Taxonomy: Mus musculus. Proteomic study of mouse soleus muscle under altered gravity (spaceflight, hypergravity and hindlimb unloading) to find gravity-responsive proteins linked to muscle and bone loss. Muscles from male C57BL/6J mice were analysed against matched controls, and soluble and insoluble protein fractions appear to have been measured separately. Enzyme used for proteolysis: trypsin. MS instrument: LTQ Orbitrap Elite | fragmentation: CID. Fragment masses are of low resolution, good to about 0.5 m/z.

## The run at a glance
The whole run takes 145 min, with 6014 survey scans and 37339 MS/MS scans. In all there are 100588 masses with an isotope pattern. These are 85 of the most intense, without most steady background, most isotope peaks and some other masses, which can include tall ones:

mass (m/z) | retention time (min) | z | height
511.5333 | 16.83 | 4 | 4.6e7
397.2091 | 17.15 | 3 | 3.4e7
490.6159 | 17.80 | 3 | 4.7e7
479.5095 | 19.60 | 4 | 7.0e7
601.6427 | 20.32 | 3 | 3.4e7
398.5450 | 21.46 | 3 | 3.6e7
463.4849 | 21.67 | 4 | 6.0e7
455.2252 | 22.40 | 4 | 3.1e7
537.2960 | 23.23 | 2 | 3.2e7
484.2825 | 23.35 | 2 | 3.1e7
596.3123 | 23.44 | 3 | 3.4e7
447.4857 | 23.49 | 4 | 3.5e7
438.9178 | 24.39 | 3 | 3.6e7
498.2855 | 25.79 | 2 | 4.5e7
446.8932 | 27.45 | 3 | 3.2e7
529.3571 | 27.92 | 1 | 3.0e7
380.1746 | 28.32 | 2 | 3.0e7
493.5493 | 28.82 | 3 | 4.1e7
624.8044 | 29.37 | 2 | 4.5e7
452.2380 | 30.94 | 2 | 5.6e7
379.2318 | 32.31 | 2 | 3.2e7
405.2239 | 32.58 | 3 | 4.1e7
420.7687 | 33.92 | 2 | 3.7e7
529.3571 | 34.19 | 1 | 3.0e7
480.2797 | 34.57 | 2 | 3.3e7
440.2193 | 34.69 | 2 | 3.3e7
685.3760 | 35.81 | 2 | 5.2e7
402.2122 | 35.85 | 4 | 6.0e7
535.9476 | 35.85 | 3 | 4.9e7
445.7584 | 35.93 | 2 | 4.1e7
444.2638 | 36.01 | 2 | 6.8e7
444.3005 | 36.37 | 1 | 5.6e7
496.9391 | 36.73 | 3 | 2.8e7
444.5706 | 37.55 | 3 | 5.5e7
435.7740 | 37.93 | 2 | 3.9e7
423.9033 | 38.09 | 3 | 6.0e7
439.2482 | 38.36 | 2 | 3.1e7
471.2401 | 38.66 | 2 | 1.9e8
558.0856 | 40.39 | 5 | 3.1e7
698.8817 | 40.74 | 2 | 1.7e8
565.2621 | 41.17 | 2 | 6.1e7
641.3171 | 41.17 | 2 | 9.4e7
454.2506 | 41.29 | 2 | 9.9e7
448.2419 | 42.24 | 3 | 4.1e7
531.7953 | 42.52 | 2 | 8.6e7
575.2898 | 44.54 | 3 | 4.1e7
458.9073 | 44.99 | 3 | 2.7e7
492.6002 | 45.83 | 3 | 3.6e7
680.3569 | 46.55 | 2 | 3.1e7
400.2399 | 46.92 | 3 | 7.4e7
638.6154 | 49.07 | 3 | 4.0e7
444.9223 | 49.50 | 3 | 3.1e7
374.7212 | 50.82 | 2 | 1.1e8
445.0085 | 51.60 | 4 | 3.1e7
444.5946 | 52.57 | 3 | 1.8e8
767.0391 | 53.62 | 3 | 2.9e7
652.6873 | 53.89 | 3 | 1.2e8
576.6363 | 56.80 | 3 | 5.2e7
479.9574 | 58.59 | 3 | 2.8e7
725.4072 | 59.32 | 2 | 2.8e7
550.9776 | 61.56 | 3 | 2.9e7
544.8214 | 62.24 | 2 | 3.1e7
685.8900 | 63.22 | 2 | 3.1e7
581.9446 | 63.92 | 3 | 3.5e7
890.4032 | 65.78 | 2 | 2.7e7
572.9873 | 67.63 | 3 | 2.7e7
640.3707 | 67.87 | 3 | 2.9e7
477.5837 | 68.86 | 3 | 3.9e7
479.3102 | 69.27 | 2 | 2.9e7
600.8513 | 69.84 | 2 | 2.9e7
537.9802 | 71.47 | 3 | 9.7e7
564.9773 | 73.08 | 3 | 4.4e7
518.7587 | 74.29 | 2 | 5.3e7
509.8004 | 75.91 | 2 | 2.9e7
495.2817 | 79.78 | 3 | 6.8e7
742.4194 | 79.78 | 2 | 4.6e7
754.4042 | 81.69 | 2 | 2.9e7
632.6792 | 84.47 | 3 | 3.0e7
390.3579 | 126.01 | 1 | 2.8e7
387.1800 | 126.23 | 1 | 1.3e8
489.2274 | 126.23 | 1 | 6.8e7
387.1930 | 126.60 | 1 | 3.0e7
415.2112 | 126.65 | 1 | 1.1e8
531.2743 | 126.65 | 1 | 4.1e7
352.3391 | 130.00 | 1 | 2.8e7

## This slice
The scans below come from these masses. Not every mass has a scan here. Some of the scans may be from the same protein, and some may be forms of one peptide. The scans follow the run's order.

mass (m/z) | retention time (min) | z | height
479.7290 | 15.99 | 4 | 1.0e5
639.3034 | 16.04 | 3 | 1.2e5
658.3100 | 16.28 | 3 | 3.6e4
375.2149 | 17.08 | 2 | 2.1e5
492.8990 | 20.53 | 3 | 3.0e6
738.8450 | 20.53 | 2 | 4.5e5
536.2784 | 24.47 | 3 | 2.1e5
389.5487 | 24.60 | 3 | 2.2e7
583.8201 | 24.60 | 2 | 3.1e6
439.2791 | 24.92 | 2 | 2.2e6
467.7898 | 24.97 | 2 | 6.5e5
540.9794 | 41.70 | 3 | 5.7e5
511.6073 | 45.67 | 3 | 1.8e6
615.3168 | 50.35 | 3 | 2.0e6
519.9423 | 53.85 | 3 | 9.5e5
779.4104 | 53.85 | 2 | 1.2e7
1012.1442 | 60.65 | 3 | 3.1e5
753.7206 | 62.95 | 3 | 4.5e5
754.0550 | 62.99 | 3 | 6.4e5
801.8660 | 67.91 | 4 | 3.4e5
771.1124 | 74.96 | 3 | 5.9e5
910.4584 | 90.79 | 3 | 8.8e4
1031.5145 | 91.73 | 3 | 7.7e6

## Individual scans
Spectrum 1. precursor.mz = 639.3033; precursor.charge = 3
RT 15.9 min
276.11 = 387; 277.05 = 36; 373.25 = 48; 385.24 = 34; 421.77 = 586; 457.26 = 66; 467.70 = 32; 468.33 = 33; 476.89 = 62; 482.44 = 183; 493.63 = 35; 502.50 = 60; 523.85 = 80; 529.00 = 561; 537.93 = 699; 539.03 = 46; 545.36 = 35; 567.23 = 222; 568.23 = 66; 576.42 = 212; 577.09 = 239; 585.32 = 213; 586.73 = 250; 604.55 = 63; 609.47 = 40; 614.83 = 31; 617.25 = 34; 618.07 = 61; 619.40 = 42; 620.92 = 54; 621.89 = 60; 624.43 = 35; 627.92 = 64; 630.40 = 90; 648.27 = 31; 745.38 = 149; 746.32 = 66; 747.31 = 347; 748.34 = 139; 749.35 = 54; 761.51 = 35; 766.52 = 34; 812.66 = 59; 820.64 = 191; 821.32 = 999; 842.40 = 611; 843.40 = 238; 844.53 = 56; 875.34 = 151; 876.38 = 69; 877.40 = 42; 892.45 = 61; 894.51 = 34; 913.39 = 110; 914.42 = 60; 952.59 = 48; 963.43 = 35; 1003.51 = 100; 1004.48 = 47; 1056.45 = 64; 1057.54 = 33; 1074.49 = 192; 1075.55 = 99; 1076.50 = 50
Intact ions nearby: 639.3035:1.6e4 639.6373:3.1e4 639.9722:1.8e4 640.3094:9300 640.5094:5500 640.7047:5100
Ions assigned: 276.11 -> y2, 648.27 -> y6, 745.38 -> y7, 842.40 -> y8, 421.77 -> y8 2+, 913.39 -> y9, 457.26 -> y9 2+, 585.32 -> y11 2+, 766.52 -> y14 2+, 385.24 -> b3, 545.36 -> b4, 747.31 -> b6, 875.34 -> b7, 1003.51 -> b8, 1074.49 -> b9, 537.93 -> b9 2+, 586.73 -> b10 2+, 821.32 -> b15 2+, 576.42 -> y11-H2O 2+, 1056.45 -> b9-H2O, 529.00 -> b9-H2O 2+, 746.32 -> y7 isotope, 748.34 -> b6 isotope, 843.40 -> y8 isotope, 876.38 -> b7 isotope, 914.42 -> y9 isotope, 1004.48 -> b8 isotope, 1057.54 -> b9-H2O isotope, 1075.55 -> b9 isotope
Candidate: RVEC(cam)SDQKAPPAGEDTR
Probability correct: 99%

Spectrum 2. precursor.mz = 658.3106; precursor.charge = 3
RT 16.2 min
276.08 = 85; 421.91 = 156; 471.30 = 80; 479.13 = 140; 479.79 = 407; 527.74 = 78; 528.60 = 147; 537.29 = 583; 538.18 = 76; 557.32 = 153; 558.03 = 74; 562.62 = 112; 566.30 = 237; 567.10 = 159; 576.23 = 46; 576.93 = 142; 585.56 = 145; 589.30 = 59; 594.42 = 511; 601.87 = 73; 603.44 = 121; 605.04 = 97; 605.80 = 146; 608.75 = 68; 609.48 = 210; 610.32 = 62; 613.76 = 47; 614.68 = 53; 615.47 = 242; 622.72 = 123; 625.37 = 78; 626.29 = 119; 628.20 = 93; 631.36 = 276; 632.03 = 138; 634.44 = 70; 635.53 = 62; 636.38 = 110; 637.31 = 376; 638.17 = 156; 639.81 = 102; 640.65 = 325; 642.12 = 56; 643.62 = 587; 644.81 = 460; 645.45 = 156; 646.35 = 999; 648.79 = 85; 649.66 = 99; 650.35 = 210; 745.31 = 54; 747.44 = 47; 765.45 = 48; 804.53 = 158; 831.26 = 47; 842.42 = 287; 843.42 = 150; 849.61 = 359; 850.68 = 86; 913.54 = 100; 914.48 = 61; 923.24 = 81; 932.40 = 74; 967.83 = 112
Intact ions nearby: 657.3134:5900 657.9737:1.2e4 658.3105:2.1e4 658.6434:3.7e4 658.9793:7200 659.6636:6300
Ions assigned: 276.08 -> y2, 745.31 -> y7, 842.42 -> y8, 421.91 -> y8 2+, 913.54 -> y9, 585.56 -> y11 2+, 804.53 -> b6, 932.40 -> b7, 566.30 -> b9 2+, 849.61 -> b15 2+, 631.36 -> y6-NH3, 557.32 -> b9-H2O 2+, 605.80 -> b10-H2O 2+, 843.42 -> y8 isotope, 914.48 -> y9 isotope
Candidate: (cam)-RVEC(cam)SDQKAPPAGEDTR
Probability correct: 45%
Lower-ranked matches: RVEC(cam)SD(cam)QKAPPAGEDTR (10%); RVE(cam)C(cam)SDQKAPPAGEDTR (5%)
Localization is not certain.

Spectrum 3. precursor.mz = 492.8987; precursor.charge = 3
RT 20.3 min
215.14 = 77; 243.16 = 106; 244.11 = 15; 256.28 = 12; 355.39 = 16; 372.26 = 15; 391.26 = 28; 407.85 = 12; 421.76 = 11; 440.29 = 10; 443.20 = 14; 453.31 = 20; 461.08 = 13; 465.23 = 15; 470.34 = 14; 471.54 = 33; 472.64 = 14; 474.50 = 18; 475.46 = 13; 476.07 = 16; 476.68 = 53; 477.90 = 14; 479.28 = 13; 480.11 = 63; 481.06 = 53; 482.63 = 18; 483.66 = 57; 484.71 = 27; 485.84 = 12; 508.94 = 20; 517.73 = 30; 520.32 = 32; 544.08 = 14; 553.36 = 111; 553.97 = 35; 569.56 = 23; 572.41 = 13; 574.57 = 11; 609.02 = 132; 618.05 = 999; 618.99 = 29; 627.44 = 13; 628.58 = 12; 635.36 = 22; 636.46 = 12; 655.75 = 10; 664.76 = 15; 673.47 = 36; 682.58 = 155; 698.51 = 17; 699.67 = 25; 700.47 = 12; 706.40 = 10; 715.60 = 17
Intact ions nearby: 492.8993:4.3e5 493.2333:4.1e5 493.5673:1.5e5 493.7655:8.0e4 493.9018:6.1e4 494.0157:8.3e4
Ions assigned: 391.26 -> y3, 520.32 -> y4, 635.36 -> y5, 517.73 -> y9 2+, 553.36 -> y10 2+, 618.05 -> y11 2+, 682.58 -> y12 2+, 243.16 -> b2, 609.02 -> y11-H2O 2+, 673.47 -> y12-H2O 2+, 215.14 -> a2
Candidate: LEEAEKAADESER
Probability correct: 99%

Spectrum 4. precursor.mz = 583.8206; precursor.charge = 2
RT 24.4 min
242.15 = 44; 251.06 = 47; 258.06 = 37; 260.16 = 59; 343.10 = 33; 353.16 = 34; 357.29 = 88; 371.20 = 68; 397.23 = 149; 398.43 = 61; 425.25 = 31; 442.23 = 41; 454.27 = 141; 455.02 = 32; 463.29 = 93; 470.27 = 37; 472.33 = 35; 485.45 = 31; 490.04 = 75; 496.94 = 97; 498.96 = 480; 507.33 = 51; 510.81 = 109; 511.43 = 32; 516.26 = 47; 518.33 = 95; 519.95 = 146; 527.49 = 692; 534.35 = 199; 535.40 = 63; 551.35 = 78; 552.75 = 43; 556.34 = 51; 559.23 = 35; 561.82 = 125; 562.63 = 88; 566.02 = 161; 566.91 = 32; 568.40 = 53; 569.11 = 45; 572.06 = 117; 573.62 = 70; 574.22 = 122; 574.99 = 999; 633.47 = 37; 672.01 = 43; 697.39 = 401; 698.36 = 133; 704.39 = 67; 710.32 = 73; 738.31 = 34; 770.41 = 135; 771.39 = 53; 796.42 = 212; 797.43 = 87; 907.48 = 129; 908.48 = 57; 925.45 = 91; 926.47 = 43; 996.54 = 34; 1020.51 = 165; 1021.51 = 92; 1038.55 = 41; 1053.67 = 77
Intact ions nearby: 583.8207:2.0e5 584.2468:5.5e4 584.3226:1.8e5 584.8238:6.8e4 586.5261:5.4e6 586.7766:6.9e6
Ions assigned: 260.16 -> y2, 397.23 -> y3, 534.35 -> y4, 697.39 -> y5, 796.42 -> y6, 925.45 -> y7, 463.29 -> y7 2+, 996.54 -> y8, 498.96 -> y8 2+, 1053.67 -> y9, 527.49 -> y9 2+, 371.20 -> b4, 470.27 -> b5, 633.47 -> b6, 770.41 -> b7, 907.48 -> b8, 1020.51 -> b9, 510.81 -> b9 2+, 516.26 -> y4-H2O, 518.33 -> y9-H2O 2+, 353.16 -> b4-H2O, 343.10 -> a4, 442.23 -> a5, 454.27 -> b8 2+ or y7-H2O 2+, 574.99 -> parent-H2O 2+, 535.40 -> y4 isotope, 698.36 -> y5 isotope, 771.39 -> b7 isotope, 797.43 -> y6 isotope, 926.47 -> y7 isotope, 1021.51 -> b9 isotope
Candidate: IGAEVYHHLK
Probability correct: 99%

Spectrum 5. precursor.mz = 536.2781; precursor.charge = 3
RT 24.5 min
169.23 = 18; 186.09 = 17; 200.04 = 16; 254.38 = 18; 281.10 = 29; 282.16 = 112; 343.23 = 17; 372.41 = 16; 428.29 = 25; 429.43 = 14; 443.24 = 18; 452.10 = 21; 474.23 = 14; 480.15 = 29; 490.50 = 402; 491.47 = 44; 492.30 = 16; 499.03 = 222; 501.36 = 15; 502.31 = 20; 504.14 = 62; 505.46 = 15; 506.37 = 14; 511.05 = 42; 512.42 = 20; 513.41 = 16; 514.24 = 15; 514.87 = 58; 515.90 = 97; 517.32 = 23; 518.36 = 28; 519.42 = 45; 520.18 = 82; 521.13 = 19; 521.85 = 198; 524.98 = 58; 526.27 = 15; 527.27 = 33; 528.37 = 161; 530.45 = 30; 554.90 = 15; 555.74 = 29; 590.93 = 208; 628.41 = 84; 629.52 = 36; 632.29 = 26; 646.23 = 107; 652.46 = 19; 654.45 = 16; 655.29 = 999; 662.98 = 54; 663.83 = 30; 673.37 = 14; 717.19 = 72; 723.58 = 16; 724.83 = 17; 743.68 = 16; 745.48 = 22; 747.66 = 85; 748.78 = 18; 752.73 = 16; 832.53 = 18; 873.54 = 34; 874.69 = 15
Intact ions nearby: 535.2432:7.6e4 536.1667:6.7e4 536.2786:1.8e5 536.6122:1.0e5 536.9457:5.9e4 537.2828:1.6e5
Ions assigned: 521.85 -> y4, 490.50 -> y8 2+, 655.29 -> y11 2+, 499.03 -> b4, 504.14 -> y4-H2O, 281.10 -> b2-H2O, 282.16 -> b2-NH3, 646.23 -> y11-NH3 2+ or y11-H2O 2+
Candidate: (cam)-LKEAETRAEFAER
Probability correct: 55%
Lower-ranked matches: LK(cam)EAETRAEFAER (30%)
Localization is not certain.

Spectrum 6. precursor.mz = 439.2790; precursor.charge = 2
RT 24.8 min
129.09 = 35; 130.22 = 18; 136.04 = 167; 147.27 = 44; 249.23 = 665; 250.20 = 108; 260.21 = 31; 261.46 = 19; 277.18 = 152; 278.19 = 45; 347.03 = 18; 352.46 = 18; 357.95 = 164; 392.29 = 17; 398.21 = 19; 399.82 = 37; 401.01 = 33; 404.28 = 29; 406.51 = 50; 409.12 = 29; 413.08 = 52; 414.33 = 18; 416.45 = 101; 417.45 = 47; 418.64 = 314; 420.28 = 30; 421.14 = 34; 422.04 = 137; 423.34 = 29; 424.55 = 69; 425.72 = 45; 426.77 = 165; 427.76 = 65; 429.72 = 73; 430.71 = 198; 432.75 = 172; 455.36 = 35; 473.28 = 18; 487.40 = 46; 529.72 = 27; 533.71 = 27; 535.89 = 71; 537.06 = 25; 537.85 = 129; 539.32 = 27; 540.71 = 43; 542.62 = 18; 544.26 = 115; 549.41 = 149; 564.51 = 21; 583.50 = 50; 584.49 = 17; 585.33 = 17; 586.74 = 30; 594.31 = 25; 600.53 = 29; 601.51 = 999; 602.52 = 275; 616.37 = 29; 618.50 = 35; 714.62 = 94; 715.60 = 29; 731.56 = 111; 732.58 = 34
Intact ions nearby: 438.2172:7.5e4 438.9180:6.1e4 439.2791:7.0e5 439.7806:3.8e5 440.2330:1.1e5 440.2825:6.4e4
Ions assigned: 147.27 -> y1, 416.45 -> y4, 601.51 -> y6, 714.62 -> y7, 357.95 -> y7 2+, 277.18 -> b2, 618.50 -> b6, 731.56 -> b7, 583.50 -> y6-H2O, 600.53 -> b6-H2O, 249.23 -> a2, 430.71 -> parent-H2O 2+, 602.52 -> y6 isotope, 715.60 -> y7 isotope, 732.58 -> b7 isotope
Candidate: YLGKGVLK
Probability correct: 99%

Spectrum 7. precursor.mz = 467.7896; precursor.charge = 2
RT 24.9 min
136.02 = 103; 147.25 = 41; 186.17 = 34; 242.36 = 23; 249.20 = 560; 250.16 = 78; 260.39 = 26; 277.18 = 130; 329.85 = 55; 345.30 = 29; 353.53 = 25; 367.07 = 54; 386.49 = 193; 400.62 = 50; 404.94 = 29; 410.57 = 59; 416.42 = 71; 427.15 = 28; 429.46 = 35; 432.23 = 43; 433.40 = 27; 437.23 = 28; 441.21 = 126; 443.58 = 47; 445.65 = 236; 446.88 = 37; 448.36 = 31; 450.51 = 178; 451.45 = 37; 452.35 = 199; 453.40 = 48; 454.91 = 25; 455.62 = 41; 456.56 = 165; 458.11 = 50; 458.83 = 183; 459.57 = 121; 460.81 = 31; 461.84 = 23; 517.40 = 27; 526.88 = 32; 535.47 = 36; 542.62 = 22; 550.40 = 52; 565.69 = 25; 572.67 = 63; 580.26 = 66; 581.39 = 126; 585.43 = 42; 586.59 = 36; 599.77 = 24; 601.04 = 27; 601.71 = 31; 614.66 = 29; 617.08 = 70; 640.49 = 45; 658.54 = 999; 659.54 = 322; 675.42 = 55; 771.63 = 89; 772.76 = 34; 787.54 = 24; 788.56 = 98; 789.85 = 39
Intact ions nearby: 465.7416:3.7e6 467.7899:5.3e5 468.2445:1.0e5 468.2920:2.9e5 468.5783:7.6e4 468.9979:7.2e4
Compared with scan 6, this peptide measures about 57.02 Da heavier. Recurring here: scan 6's b2, y1 and y4. Shifted by that mass, divided by the ion's charge: that scan's b6 to 675.42, b7 to 788.56, y6 to 658.54, y7 to 771.63, y7 2+ to 386.49.
Ions assigned: 147.25 -> y1, 416.42 -> y4, 658.54 -> y6, 771.63 -> y7, 386.49 -> y7 2+, 277.18 -> b2, 675.42 -> b6, 788.56 -> b7, 249.20 -> a2, 458.83 -> parent-H2O 2+, 659.54 -> y6 isotope, 772.76 -> y7 isotope
Candidate: YLGK(cam)GVLK
Probability correct: 70%

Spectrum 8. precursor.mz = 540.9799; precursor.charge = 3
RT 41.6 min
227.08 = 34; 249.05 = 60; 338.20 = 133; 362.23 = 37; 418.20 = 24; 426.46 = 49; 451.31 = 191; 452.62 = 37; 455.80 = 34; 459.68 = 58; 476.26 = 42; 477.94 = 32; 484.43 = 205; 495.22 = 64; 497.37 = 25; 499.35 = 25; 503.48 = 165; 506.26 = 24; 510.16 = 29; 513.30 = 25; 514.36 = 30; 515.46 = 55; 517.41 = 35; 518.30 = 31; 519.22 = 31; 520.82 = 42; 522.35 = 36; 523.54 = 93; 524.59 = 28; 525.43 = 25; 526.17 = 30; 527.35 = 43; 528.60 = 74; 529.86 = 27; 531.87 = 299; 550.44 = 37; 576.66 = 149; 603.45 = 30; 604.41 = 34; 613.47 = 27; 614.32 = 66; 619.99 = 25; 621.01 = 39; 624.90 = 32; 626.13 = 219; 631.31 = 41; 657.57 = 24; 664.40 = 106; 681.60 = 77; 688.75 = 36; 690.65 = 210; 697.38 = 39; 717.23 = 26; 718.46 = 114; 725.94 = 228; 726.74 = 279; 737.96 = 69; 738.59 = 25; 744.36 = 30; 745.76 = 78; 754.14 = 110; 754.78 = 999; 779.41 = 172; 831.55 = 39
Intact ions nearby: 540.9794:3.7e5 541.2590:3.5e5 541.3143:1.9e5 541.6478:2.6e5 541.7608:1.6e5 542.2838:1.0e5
Relative to scan 4, the neutral mass is about 454.29 Da heavier. Moved by the same mass, divided by the ion's charge: that scan's y7 2+ to 690.65 (y11 2+ here), y8 2+ to 725.94 (y12 2+ here), y9 2+ to 754.78 (y13 2+ here).
Ions assigned: 657.57 -> y6, 576.66 -> y9 2+, 626.13 -> y10 2+, 690.65 -> y11 2+, 725.94 -> y12 2+, 484.43 -> y12 3+, 754.78 -> y13 2+, 503.48 -> y13 3+
Candidate: IGAEVYHH(cam)LKGVIK
Probability correct: 50%
Lower-ranked matches: IGAEVYH(cam)HLKGVIK (15%); IGAEVYHHLK(cam)GVIK (5%)
Localization is not certain.

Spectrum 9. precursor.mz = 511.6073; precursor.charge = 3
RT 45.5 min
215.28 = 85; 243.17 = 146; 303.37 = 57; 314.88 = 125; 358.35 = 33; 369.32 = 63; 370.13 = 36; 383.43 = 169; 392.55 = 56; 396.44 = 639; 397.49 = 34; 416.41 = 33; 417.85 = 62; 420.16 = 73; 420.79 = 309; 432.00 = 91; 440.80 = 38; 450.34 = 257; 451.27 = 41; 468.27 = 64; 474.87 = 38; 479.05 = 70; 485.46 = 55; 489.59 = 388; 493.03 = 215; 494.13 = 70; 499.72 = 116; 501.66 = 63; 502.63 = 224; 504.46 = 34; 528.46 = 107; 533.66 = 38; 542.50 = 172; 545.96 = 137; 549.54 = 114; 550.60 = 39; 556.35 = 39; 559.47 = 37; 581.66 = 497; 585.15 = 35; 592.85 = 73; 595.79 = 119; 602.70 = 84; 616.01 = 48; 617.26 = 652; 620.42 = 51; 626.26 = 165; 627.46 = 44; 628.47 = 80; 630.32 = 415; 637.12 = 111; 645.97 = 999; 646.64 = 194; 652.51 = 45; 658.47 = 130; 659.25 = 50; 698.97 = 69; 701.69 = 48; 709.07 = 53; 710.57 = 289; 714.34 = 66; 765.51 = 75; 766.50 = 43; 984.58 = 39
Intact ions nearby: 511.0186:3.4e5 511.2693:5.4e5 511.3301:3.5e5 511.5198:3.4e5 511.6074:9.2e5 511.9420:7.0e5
Ions assigned: 303.37 -> y3, 450.34 -> y4, 549.54 -> y5, 620.42 -> y6, 489.59 -> y9 2+, 545.96 -> y10 2+, 581.66 -> y11 2+, 645.97 -> y12 2+, 710.57 -> y13 2+, 243.17 -> b2, 556.35 -> b5, 984.58 -> b9, 493.03 -> b9 2+, 542.50 -> b10 2+, 616.01 -> b11 2+, 637.12 -> y12-H2O 2+, 528.46 -> a5, 215.28 -> a2 or y2-NH3, 451.27 -> y4 isotope, 550.60 -> y5 isotope
Candidate: IEEALGDK(cam)AVFAGR
Probability correct: 55%
Lower-ranked matches: IEEALGD(cam)KAVFAGR (15%)
Localization is not certain.

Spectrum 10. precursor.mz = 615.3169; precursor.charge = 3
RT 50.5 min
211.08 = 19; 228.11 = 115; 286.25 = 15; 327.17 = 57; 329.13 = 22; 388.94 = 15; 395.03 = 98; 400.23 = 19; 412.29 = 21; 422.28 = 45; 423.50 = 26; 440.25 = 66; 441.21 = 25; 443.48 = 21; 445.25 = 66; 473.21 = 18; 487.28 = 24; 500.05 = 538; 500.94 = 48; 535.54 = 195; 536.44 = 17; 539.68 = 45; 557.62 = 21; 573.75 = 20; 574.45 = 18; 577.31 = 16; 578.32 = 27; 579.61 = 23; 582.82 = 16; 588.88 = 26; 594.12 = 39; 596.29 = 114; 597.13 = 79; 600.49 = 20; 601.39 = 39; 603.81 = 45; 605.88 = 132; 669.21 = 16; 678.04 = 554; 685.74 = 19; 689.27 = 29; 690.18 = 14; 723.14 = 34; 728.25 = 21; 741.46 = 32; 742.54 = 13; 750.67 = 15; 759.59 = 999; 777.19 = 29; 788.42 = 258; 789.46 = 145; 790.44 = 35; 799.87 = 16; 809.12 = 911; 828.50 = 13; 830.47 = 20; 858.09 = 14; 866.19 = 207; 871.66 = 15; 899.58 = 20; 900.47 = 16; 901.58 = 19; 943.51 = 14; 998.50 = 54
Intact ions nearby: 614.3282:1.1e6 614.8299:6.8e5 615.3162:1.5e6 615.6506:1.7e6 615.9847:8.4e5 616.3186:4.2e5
Ions assigned: 596.29 -> y5, 809.12 -> y14 2+, 228.11 -> b2, 329.13 -> b3, 998.50 -> b9, 500.05 -> b9 2+, 578.32 -> y5-H2O
Candidate: QVTGEM(cam)TPPLHGHRAR
Probability correct: 15%
Lower-ranked matches: LSKSM(ox)QHASRPTDIEK (10%); QVTGEMTPPLHGH(cam)RAR (5%)

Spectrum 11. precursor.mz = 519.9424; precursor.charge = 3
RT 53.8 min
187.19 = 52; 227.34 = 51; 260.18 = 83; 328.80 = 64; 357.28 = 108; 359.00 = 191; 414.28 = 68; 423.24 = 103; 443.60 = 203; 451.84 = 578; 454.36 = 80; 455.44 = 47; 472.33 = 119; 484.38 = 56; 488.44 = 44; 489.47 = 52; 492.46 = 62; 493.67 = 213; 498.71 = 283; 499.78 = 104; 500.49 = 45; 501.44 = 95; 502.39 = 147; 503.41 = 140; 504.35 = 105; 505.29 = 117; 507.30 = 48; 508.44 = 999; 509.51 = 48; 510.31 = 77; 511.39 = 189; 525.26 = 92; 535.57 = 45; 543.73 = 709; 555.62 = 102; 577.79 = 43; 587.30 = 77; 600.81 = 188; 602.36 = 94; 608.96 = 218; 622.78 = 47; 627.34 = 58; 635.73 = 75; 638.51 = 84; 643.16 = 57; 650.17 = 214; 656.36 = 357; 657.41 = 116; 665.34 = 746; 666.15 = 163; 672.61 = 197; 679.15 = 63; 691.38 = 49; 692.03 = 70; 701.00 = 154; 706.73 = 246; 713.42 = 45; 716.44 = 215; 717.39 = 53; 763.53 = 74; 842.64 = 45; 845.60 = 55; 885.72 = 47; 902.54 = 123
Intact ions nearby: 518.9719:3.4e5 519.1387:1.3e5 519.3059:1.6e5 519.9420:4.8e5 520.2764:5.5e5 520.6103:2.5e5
Ions assigned: 260.18 -> y2, 488.44 -> y4, 602.36 -> y5, 716.44 -> y6, 845.60 -> y7, 423.24 -> y7 2+, 902.54 -> y8, 451.84 -> y8 2+, 508.44 -> y9 2+, 543.73 -> y10 2+, 665.34 -> y12 2+, 472.33 -> b5, 656.36 -> b7, 328.80 -> b7 2+, 713.42 -> b8, 357.28 -> b8 2+, 842.64 -> b9, 650.17 -> b13 2+, 706.73 -> b14 2+, 454.36 -> b5-H2O, 525.26 -> b6-H2O, 359.00 -> b4 or y6 2+, 657.41 -> b7 isotope, 717.39 -> y6 isotope
Candidate: ASAELALGENNEVLK
Probability correct: 99%

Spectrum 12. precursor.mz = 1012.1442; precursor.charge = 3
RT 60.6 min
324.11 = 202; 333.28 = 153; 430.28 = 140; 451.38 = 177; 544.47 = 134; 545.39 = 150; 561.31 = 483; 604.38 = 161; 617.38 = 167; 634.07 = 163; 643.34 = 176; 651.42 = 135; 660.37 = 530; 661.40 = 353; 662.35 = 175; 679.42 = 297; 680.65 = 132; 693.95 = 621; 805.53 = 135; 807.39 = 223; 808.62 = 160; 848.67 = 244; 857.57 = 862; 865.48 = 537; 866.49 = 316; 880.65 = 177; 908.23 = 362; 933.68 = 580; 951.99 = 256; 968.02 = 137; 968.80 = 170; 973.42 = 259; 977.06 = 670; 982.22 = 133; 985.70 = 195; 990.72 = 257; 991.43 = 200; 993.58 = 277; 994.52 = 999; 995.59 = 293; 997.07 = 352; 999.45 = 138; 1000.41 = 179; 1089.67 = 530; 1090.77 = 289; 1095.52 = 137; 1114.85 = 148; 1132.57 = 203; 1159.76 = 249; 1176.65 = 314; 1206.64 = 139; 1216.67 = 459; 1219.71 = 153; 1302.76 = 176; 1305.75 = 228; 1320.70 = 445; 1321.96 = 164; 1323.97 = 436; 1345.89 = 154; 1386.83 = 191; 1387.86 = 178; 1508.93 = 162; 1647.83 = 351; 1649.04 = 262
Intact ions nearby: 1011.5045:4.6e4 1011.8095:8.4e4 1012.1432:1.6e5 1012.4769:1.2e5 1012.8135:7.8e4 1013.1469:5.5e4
Ions assigned: 1089.67 -> y10, 545.39 -> y10 2+, 1176.65 -> y11, 1386.83 -> y13, 693.95 -> y13 2+, 857.57 -> y16 2+, 908.23 -> y17 2+, 1095.52 -> y21 2+, 1323.97 -> y26 2+, 1132.57 -> b12, 1219.71 -> b13, 1320.70 -> b14, 1647.83 -> b17, 973.42 -> b20 2+, 848.67 -> y16-H2O 2+, 643.34 -> b7-H2O, 1302.76 -> b14-H2O, 604.38 -> y5 or b6, 1206.64 -> b25-H2O 2+ or y24-H2O 2+, 1090.77 -> y10 isotope, 1387.86 -> y13 isotope
Candidate: SNSVDTGPSSSLSTPTEPLSPTSSLGEERN selected as M+1
Probability correct: 85%

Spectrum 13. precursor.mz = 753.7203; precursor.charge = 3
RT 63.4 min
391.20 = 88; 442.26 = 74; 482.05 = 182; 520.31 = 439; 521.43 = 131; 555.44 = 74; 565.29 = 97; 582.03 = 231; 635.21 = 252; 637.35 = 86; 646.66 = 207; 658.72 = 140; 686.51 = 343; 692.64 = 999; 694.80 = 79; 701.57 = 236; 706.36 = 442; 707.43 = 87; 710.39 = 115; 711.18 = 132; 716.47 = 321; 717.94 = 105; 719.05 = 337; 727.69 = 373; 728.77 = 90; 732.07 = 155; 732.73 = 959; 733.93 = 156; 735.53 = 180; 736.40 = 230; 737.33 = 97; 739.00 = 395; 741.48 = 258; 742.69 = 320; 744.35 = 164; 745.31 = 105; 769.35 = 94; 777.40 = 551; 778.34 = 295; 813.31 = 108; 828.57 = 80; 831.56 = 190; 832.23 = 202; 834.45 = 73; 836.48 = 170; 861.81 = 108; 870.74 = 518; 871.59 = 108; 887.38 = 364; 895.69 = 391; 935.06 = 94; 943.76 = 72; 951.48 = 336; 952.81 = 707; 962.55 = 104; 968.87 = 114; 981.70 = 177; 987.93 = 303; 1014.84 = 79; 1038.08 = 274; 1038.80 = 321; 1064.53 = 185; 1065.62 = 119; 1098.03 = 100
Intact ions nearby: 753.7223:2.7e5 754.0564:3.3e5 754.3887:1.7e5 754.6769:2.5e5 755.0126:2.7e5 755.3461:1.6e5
Ions assigned: 391.20 -> y3, 520.31 -> y4, 706.36 -> y6, 777.40 -> y7, 962.55 -> y8, 582.03 -> y10 2+, 646.66 -> y11 2+, 711.18 -> y12 2+, 831.56 -> y14 2+, 895.69 -> y15 2+, 987.93 -> y17 2+, 1038.08 -> y18 2+, 692.64 -> y18 3+, 716.47 -> y19 3+, 813.31 -> b15 2+, 870.74 -> b16 2+, 935.06 -> b17 2+, 442.26 -> a5, 635.21 -> y5 or y16 3+, 521.43 -> y4 isotope, 707.43 -> y6 isotope, 778.34 -> y7 isotope
Candidate: LATALQKLEEAEK(cam)AADESER
Probability correct: 65%

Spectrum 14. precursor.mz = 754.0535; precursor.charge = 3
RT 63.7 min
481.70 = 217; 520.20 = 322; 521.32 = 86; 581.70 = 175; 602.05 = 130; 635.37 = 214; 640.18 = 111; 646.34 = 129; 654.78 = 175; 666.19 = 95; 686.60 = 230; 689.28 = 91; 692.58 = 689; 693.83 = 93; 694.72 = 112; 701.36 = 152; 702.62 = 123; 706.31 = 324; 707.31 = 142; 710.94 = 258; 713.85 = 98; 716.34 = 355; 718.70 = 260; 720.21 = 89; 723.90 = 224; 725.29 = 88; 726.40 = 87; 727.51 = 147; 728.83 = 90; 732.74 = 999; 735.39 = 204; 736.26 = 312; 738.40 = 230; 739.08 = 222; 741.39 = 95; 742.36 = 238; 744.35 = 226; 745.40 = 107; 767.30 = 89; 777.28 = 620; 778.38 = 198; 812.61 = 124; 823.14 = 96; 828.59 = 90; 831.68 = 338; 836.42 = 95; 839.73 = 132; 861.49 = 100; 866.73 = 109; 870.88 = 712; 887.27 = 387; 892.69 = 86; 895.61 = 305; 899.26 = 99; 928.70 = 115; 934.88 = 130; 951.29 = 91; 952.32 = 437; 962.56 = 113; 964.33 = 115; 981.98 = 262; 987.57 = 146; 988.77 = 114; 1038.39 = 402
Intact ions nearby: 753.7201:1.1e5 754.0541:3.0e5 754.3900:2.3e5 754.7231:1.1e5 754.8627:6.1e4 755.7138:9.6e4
Ions assigned: 520.20 -> y4, 706.31 -> y6, 777.28 -> y7, 831.68 -> y14 2+, 952.32 -> y16 2+, 1038.39 -> y18 2+, 742.36 -> b13 2+, 870.88 -> b16 2+, 521.32 -> y4 isotope, 707.31 -> y6 isotope, 778.38 -> y7 isotope
Candidate: LATALQKLEEAEK(cm)AADESER
Probability correct: 30%

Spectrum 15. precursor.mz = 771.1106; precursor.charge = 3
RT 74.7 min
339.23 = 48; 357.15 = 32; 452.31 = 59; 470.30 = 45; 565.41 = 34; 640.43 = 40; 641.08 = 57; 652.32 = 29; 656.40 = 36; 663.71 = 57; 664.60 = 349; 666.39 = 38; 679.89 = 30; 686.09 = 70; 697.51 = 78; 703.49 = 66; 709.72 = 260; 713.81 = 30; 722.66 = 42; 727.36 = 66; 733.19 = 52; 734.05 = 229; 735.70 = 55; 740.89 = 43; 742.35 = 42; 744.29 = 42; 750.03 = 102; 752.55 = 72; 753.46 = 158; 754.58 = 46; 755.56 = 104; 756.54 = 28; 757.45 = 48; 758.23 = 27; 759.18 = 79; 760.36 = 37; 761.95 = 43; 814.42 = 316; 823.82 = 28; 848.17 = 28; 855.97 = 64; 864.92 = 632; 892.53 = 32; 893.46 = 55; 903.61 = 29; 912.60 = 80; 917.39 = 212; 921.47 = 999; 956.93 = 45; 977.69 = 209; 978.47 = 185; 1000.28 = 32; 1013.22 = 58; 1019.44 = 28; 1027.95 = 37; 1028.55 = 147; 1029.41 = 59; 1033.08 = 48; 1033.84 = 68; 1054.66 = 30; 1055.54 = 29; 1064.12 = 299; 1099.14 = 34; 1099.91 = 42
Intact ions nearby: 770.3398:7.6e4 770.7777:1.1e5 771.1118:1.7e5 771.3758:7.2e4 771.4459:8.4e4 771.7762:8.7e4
Ions assigned: 664.60 -> y10 2+, 814.42 -> y13 2+, 864.92 -> y14 2+, 921.47 -> y15 2+, 1028.55 -> y17 2+, 1064.12 -> y18 2+, 709.72 -> y18 3+, 470.30 -> b5, 755.56 -> b14 2+, 339.23 -> b4-H2O, 452.31 -> b5-H2O, 565.41 -> b6-H2O, 666.39 -> b7-H2O, 753.46 -> b8-H2O, 754.58 -> b8-H2O isotope
Candidate: IAATILTSPDLRKQ(deam)WLQEVK
Probability correct: 50%
Lower-ranked matches: IAATILTSPDLRKQWLQ(deam)EVK (20%); IAATILTSPDLR(cit)KQWLQEVK (5%); IAATILTSPDLRKQWLQEVK selected as M+1 (5%)

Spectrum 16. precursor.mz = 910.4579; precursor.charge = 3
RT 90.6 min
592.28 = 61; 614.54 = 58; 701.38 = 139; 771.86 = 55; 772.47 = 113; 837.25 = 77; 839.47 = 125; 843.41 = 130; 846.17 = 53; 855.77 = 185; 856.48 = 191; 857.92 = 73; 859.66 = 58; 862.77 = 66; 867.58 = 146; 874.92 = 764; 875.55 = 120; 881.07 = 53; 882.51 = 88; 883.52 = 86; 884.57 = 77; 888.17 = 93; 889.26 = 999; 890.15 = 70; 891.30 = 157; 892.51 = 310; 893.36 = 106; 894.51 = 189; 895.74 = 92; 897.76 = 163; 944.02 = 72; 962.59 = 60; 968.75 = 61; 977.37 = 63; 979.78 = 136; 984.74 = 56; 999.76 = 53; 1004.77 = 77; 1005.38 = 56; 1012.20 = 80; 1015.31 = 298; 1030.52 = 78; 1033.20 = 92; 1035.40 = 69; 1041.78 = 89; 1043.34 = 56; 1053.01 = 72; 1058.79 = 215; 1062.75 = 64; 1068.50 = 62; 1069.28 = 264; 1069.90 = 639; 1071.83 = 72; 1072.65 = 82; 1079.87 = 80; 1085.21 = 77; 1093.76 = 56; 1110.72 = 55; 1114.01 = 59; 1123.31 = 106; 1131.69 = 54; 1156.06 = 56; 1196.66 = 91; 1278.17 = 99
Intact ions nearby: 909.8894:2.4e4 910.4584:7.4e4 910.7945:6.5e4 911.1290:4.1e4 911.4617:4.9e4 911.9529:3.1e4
Ions assigned: 701.38 -> y5, 772.47 -> y6, 843.41 -> y7, 1030.52 -> y18 2+, 894.51 -> b17 2+, 944.02 -> b18 2+, 979.78 -> b19 2+, 1015.31 -> b20 2+, 1058.79 -> b21 2+, 1123.31 -> b22 2+, 1196.66 -> b23 2+, 1278.17 -> b24 2+
Candidate: (cam)-TAIQAAGYPDKVVIGMDVAASEFYR
Probability correct: 15%
Lower-ranked matches: TAIQAAGYPDK(cam)VVIGMDVAASEFYR (10%); TAIQAAGYPDKVVIGM(cam)DVAASEFYR (5%)
Localization is not certain.

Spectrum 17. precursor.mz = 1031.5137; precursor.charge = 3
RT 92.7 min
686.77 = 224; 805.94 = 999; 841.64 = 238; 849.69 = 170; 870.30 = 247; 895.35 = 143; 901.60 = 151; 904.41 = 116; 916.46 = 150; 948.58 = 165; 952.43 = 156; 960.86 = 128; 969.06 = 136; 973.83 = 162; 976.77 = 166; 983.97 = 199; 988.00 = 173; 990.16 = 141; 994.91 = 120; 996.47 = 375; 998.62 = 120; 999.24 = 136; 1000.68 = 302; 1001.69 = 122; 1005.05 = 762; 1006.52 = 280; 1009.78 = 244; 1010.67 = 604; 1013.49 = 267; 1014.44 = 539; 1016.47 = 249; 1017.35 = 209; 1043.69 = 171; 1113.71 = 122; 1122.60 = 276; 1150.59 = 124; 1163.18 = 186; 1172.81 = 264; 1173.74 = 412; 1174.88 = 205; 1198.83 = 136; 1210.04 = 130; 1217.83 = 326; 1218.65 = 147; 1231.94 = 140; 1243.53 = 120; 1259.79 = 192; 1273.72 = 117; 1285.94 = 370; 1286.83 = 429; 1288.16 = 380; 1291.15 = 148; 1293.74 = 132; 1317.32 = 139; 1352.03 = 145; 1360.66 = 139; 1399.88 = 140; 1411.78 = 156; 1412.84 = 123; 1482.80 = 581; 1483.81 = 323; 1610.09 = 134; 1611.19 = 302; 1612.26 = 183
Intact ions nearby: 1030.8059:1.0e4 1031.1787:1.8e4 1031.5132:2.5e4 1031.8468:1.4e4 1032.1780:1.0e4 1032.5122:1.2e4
Ions assigned: 686.77 -> y6, 1043.69 -> y9, 1172.81 -> y10, 1285.94 -> y11, 1611.19 -> y14, 805.94 -> y14 2+, 841.64 -> y15 2+, 849.69 -> b8, 1411.78 -> b14, 1482.80 -> b15, 1412.84 -> b14 isotope, 1483.81 -> b15 isotope, 1612.26 -> y14 isotope
Candidate: YGKDATNVGDEGGFAPN(deam)ILENNEALELLK
Probability correct: 55%
Lower-ranked matches: YGKDATNVGDEGGFAPNILEN(deam)NEALELLK (10%); YGKDATNVGDEGGFAPNILENN(deam)EALELLK (10%); YGKDATNVGDEGGFAPNILENNEALELLK selected as M+1 (5%)

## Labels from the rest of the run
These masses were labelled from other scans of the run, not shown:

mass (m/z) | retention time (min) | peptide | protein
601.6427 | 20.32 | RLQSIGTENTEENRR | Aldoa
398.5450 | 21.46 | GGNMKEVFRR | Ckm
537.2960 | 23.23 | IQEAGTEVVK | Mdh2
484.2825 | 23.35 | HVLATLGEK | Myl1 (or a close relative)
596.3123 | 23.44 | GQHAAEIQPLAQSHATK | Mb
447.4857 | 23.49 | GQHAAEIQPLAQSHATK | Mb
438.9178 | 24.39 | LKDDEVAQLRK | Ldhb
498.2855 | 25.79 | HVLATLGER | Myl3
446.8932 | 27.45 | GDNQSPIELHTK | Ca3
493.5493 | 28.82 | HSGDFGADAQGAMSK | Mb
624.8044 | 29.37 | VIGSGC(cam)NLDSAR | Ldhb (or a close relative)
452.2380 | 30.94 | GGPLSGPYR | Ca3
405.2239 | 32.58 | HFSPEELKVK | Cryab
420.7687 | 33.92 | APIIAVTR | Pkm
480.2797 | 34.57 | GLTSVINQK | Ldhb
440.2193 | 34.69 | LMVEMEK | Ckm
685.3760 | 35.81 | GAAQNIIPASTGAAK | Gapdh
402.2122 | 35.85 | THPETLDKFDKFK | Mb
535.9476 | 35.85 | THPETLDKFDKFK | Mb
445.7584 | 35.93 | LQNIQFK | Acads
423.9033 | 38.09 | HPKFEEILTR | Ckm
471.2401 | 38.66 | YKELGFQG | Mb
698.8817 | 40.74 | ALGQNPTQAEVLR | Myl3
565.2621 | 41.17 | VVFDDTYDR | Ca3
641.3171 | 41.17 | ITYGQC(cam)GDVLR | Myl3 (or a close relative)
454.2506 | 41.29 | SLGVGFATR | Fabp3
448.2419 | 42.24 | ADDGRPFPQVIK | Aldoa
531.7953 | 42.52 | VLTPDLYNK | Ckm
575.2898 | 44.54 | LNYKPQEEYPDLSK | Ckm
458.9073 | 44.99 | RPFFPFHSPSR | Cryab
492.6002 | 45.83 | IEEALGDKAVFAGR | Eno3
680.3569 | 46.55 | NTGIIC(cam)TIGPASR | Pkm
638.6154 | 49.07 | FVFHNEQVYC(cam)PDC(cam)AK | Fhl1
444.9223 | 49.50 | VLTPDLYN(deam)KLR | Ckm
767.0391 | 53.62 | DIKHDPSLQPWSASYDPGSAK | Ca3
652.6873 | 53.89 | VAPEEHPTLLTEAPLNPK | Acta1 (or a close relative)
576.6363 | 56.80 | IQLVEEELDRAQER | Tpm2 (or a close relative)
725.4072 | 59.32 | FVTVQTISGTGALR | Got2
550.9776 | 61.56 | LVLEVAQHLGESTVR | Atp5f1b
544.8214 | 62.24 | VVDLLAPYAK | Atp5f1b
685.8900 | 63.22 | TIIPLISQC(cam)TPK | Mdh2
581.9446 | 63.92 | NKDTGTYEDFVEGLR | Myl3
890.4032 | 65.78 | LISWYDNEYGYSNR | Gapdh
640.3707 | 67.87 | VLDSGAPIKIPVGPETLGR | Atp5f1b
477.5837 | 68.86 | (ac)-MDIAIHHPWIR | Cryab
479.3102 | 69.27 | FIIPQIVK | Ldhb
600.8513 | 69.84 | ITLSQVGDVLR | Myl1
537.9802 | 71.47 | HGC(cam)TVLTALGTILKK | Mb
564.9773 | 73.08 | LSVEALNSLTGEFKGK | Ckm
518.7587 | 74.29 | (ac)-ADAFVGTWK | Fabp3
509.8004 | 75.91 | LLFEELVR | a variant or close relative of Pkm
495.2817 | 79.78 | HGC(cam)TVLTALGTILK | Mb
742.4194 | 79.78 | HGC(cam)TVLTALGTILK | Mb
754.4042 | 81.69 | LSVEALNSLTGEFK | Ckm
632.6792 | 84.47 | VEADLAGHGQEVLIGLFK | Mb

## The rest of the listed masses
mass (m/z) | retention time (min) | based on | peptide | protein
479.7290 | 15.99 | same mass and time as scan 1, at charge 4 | RVEC(cam)SDQKAPPAGEDTR | Trim72
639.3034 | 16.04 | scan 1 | RVEC(cam)SDQKAPPAGEDTR | Trim72
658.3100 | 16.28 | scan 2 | (cam)-RVEC(cam)SDQKAPPAGEDTR (only a guess) | Trim72, if the peptide is right
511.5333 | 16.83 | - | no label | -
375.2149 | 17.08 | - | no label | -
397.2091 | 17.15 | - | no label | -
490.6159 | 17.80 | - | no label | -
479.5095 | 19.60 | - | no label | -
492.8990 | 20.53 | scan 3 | LEEAEKAADESER | Tpm2 (or a close relative)
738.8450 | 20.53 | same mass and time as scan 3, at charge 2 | LEEAEKAADESER | Tpm2 (or a close relative)
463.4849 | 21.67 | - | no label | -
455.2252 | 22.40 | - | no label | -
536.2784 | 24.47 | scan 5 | (cam)-LKEAETRAEFAER (site uncertain) | Tpm2 (or a close relative)
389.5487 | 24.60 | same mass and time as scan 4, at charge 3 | IGAEVYHHLK | Eno3
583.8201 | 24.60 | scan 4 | IGAEVYHHLK | Eno3
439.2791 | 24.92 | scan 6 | YLGKGVLK | Eno3 (or a close relative)
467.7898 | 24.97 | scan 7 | YLGK(cam)GVLK (uncertain) | Eno3 (or a close relative), if the peptide is right
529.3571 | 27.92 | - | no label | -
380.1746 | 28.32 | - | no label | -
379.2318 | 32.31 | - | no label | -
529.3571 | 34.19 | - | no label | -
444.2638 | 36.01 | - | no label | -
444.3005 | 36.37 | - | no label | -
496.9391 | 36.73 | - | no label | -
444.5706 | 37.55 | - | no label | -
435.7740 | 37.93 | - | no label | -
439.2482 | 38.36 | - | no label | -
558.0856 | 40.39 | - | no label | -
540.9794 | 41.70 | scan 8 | IGAEVYHH(cam)LKGVIK (uncertain) | Eno3, if the peptide is right
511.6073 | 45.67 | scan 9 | IEEALGDK(cam)AVFAGR (uncertain) | Eno3, if the peptide is right
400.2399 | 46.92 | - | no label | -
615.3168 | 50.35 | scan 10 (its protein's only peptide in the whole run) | QVTGEM(cam)TPPLHGHRAR (only a guess) | Robo3, if the peptide is right (rests on one peptide)
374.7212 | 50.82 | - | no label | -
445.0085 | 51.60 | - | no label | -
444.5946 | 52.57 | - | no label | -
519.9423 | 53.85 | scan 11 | ASAELALGENNEVLK | Got2
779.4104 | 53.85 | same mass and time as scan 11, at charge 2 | ASAELALGENNEVLK | Got2
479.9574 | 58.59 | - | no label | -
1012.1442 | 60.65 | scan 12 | SNSVDTGPSSSLSTPTEPLSPTSSLGEERN selected as M+1 | Gys1
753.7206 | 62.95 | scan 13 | LATALQKLEEAEK(cam)AADESER (uncertain) | Tpm2 (or a close relative), if the peptide is right
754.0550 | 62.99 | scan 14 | LATALQKLEEAEK(cm)AADESER (only a guess) | Tpm2 (or a close relative), if the peptide is right
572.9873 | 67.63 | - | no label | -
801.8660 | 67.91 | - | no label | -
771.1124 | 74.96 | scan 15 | IAATILTSPDLRKQ(deam)WLQEVK (only a guess) | Got2, if the peptide is right
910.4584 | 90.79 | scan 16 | (cam)-TAIQAAGYPDKVVIGMDVAASEFYR (only a guess) | Eno3, if the peptide is right
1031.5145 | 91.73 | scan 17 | YGKDATNVGDEGGFAPN(deam)ILENNEALELLK (uncertain) | Eno3, if the peptide is right
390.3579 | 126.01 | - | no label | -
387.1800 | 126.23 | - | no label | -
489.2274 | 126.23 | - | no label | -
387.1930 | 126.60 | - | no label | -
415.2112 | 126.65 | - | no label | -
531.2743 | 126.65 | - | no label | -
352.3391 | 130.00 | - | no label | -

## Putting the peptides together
- Scans 3 and 5: 2 peptides of Tropomyosin beta chain (Tpm2, P58774). These scans cover residues 113-125 and 232-244 of its 284 residues. Each could also come from a close relative. Scans 13 and 14 may belong here too.
- Scans 4 and 6: 2 peptides of Beta-enolase (Eno3, P21550). These scans cover residues 57-64 and 184-193 of its 434 residues. 1 of the peptides could also come from a close relative. Scans 7, 8, 9, 16 and 17 may belong here too.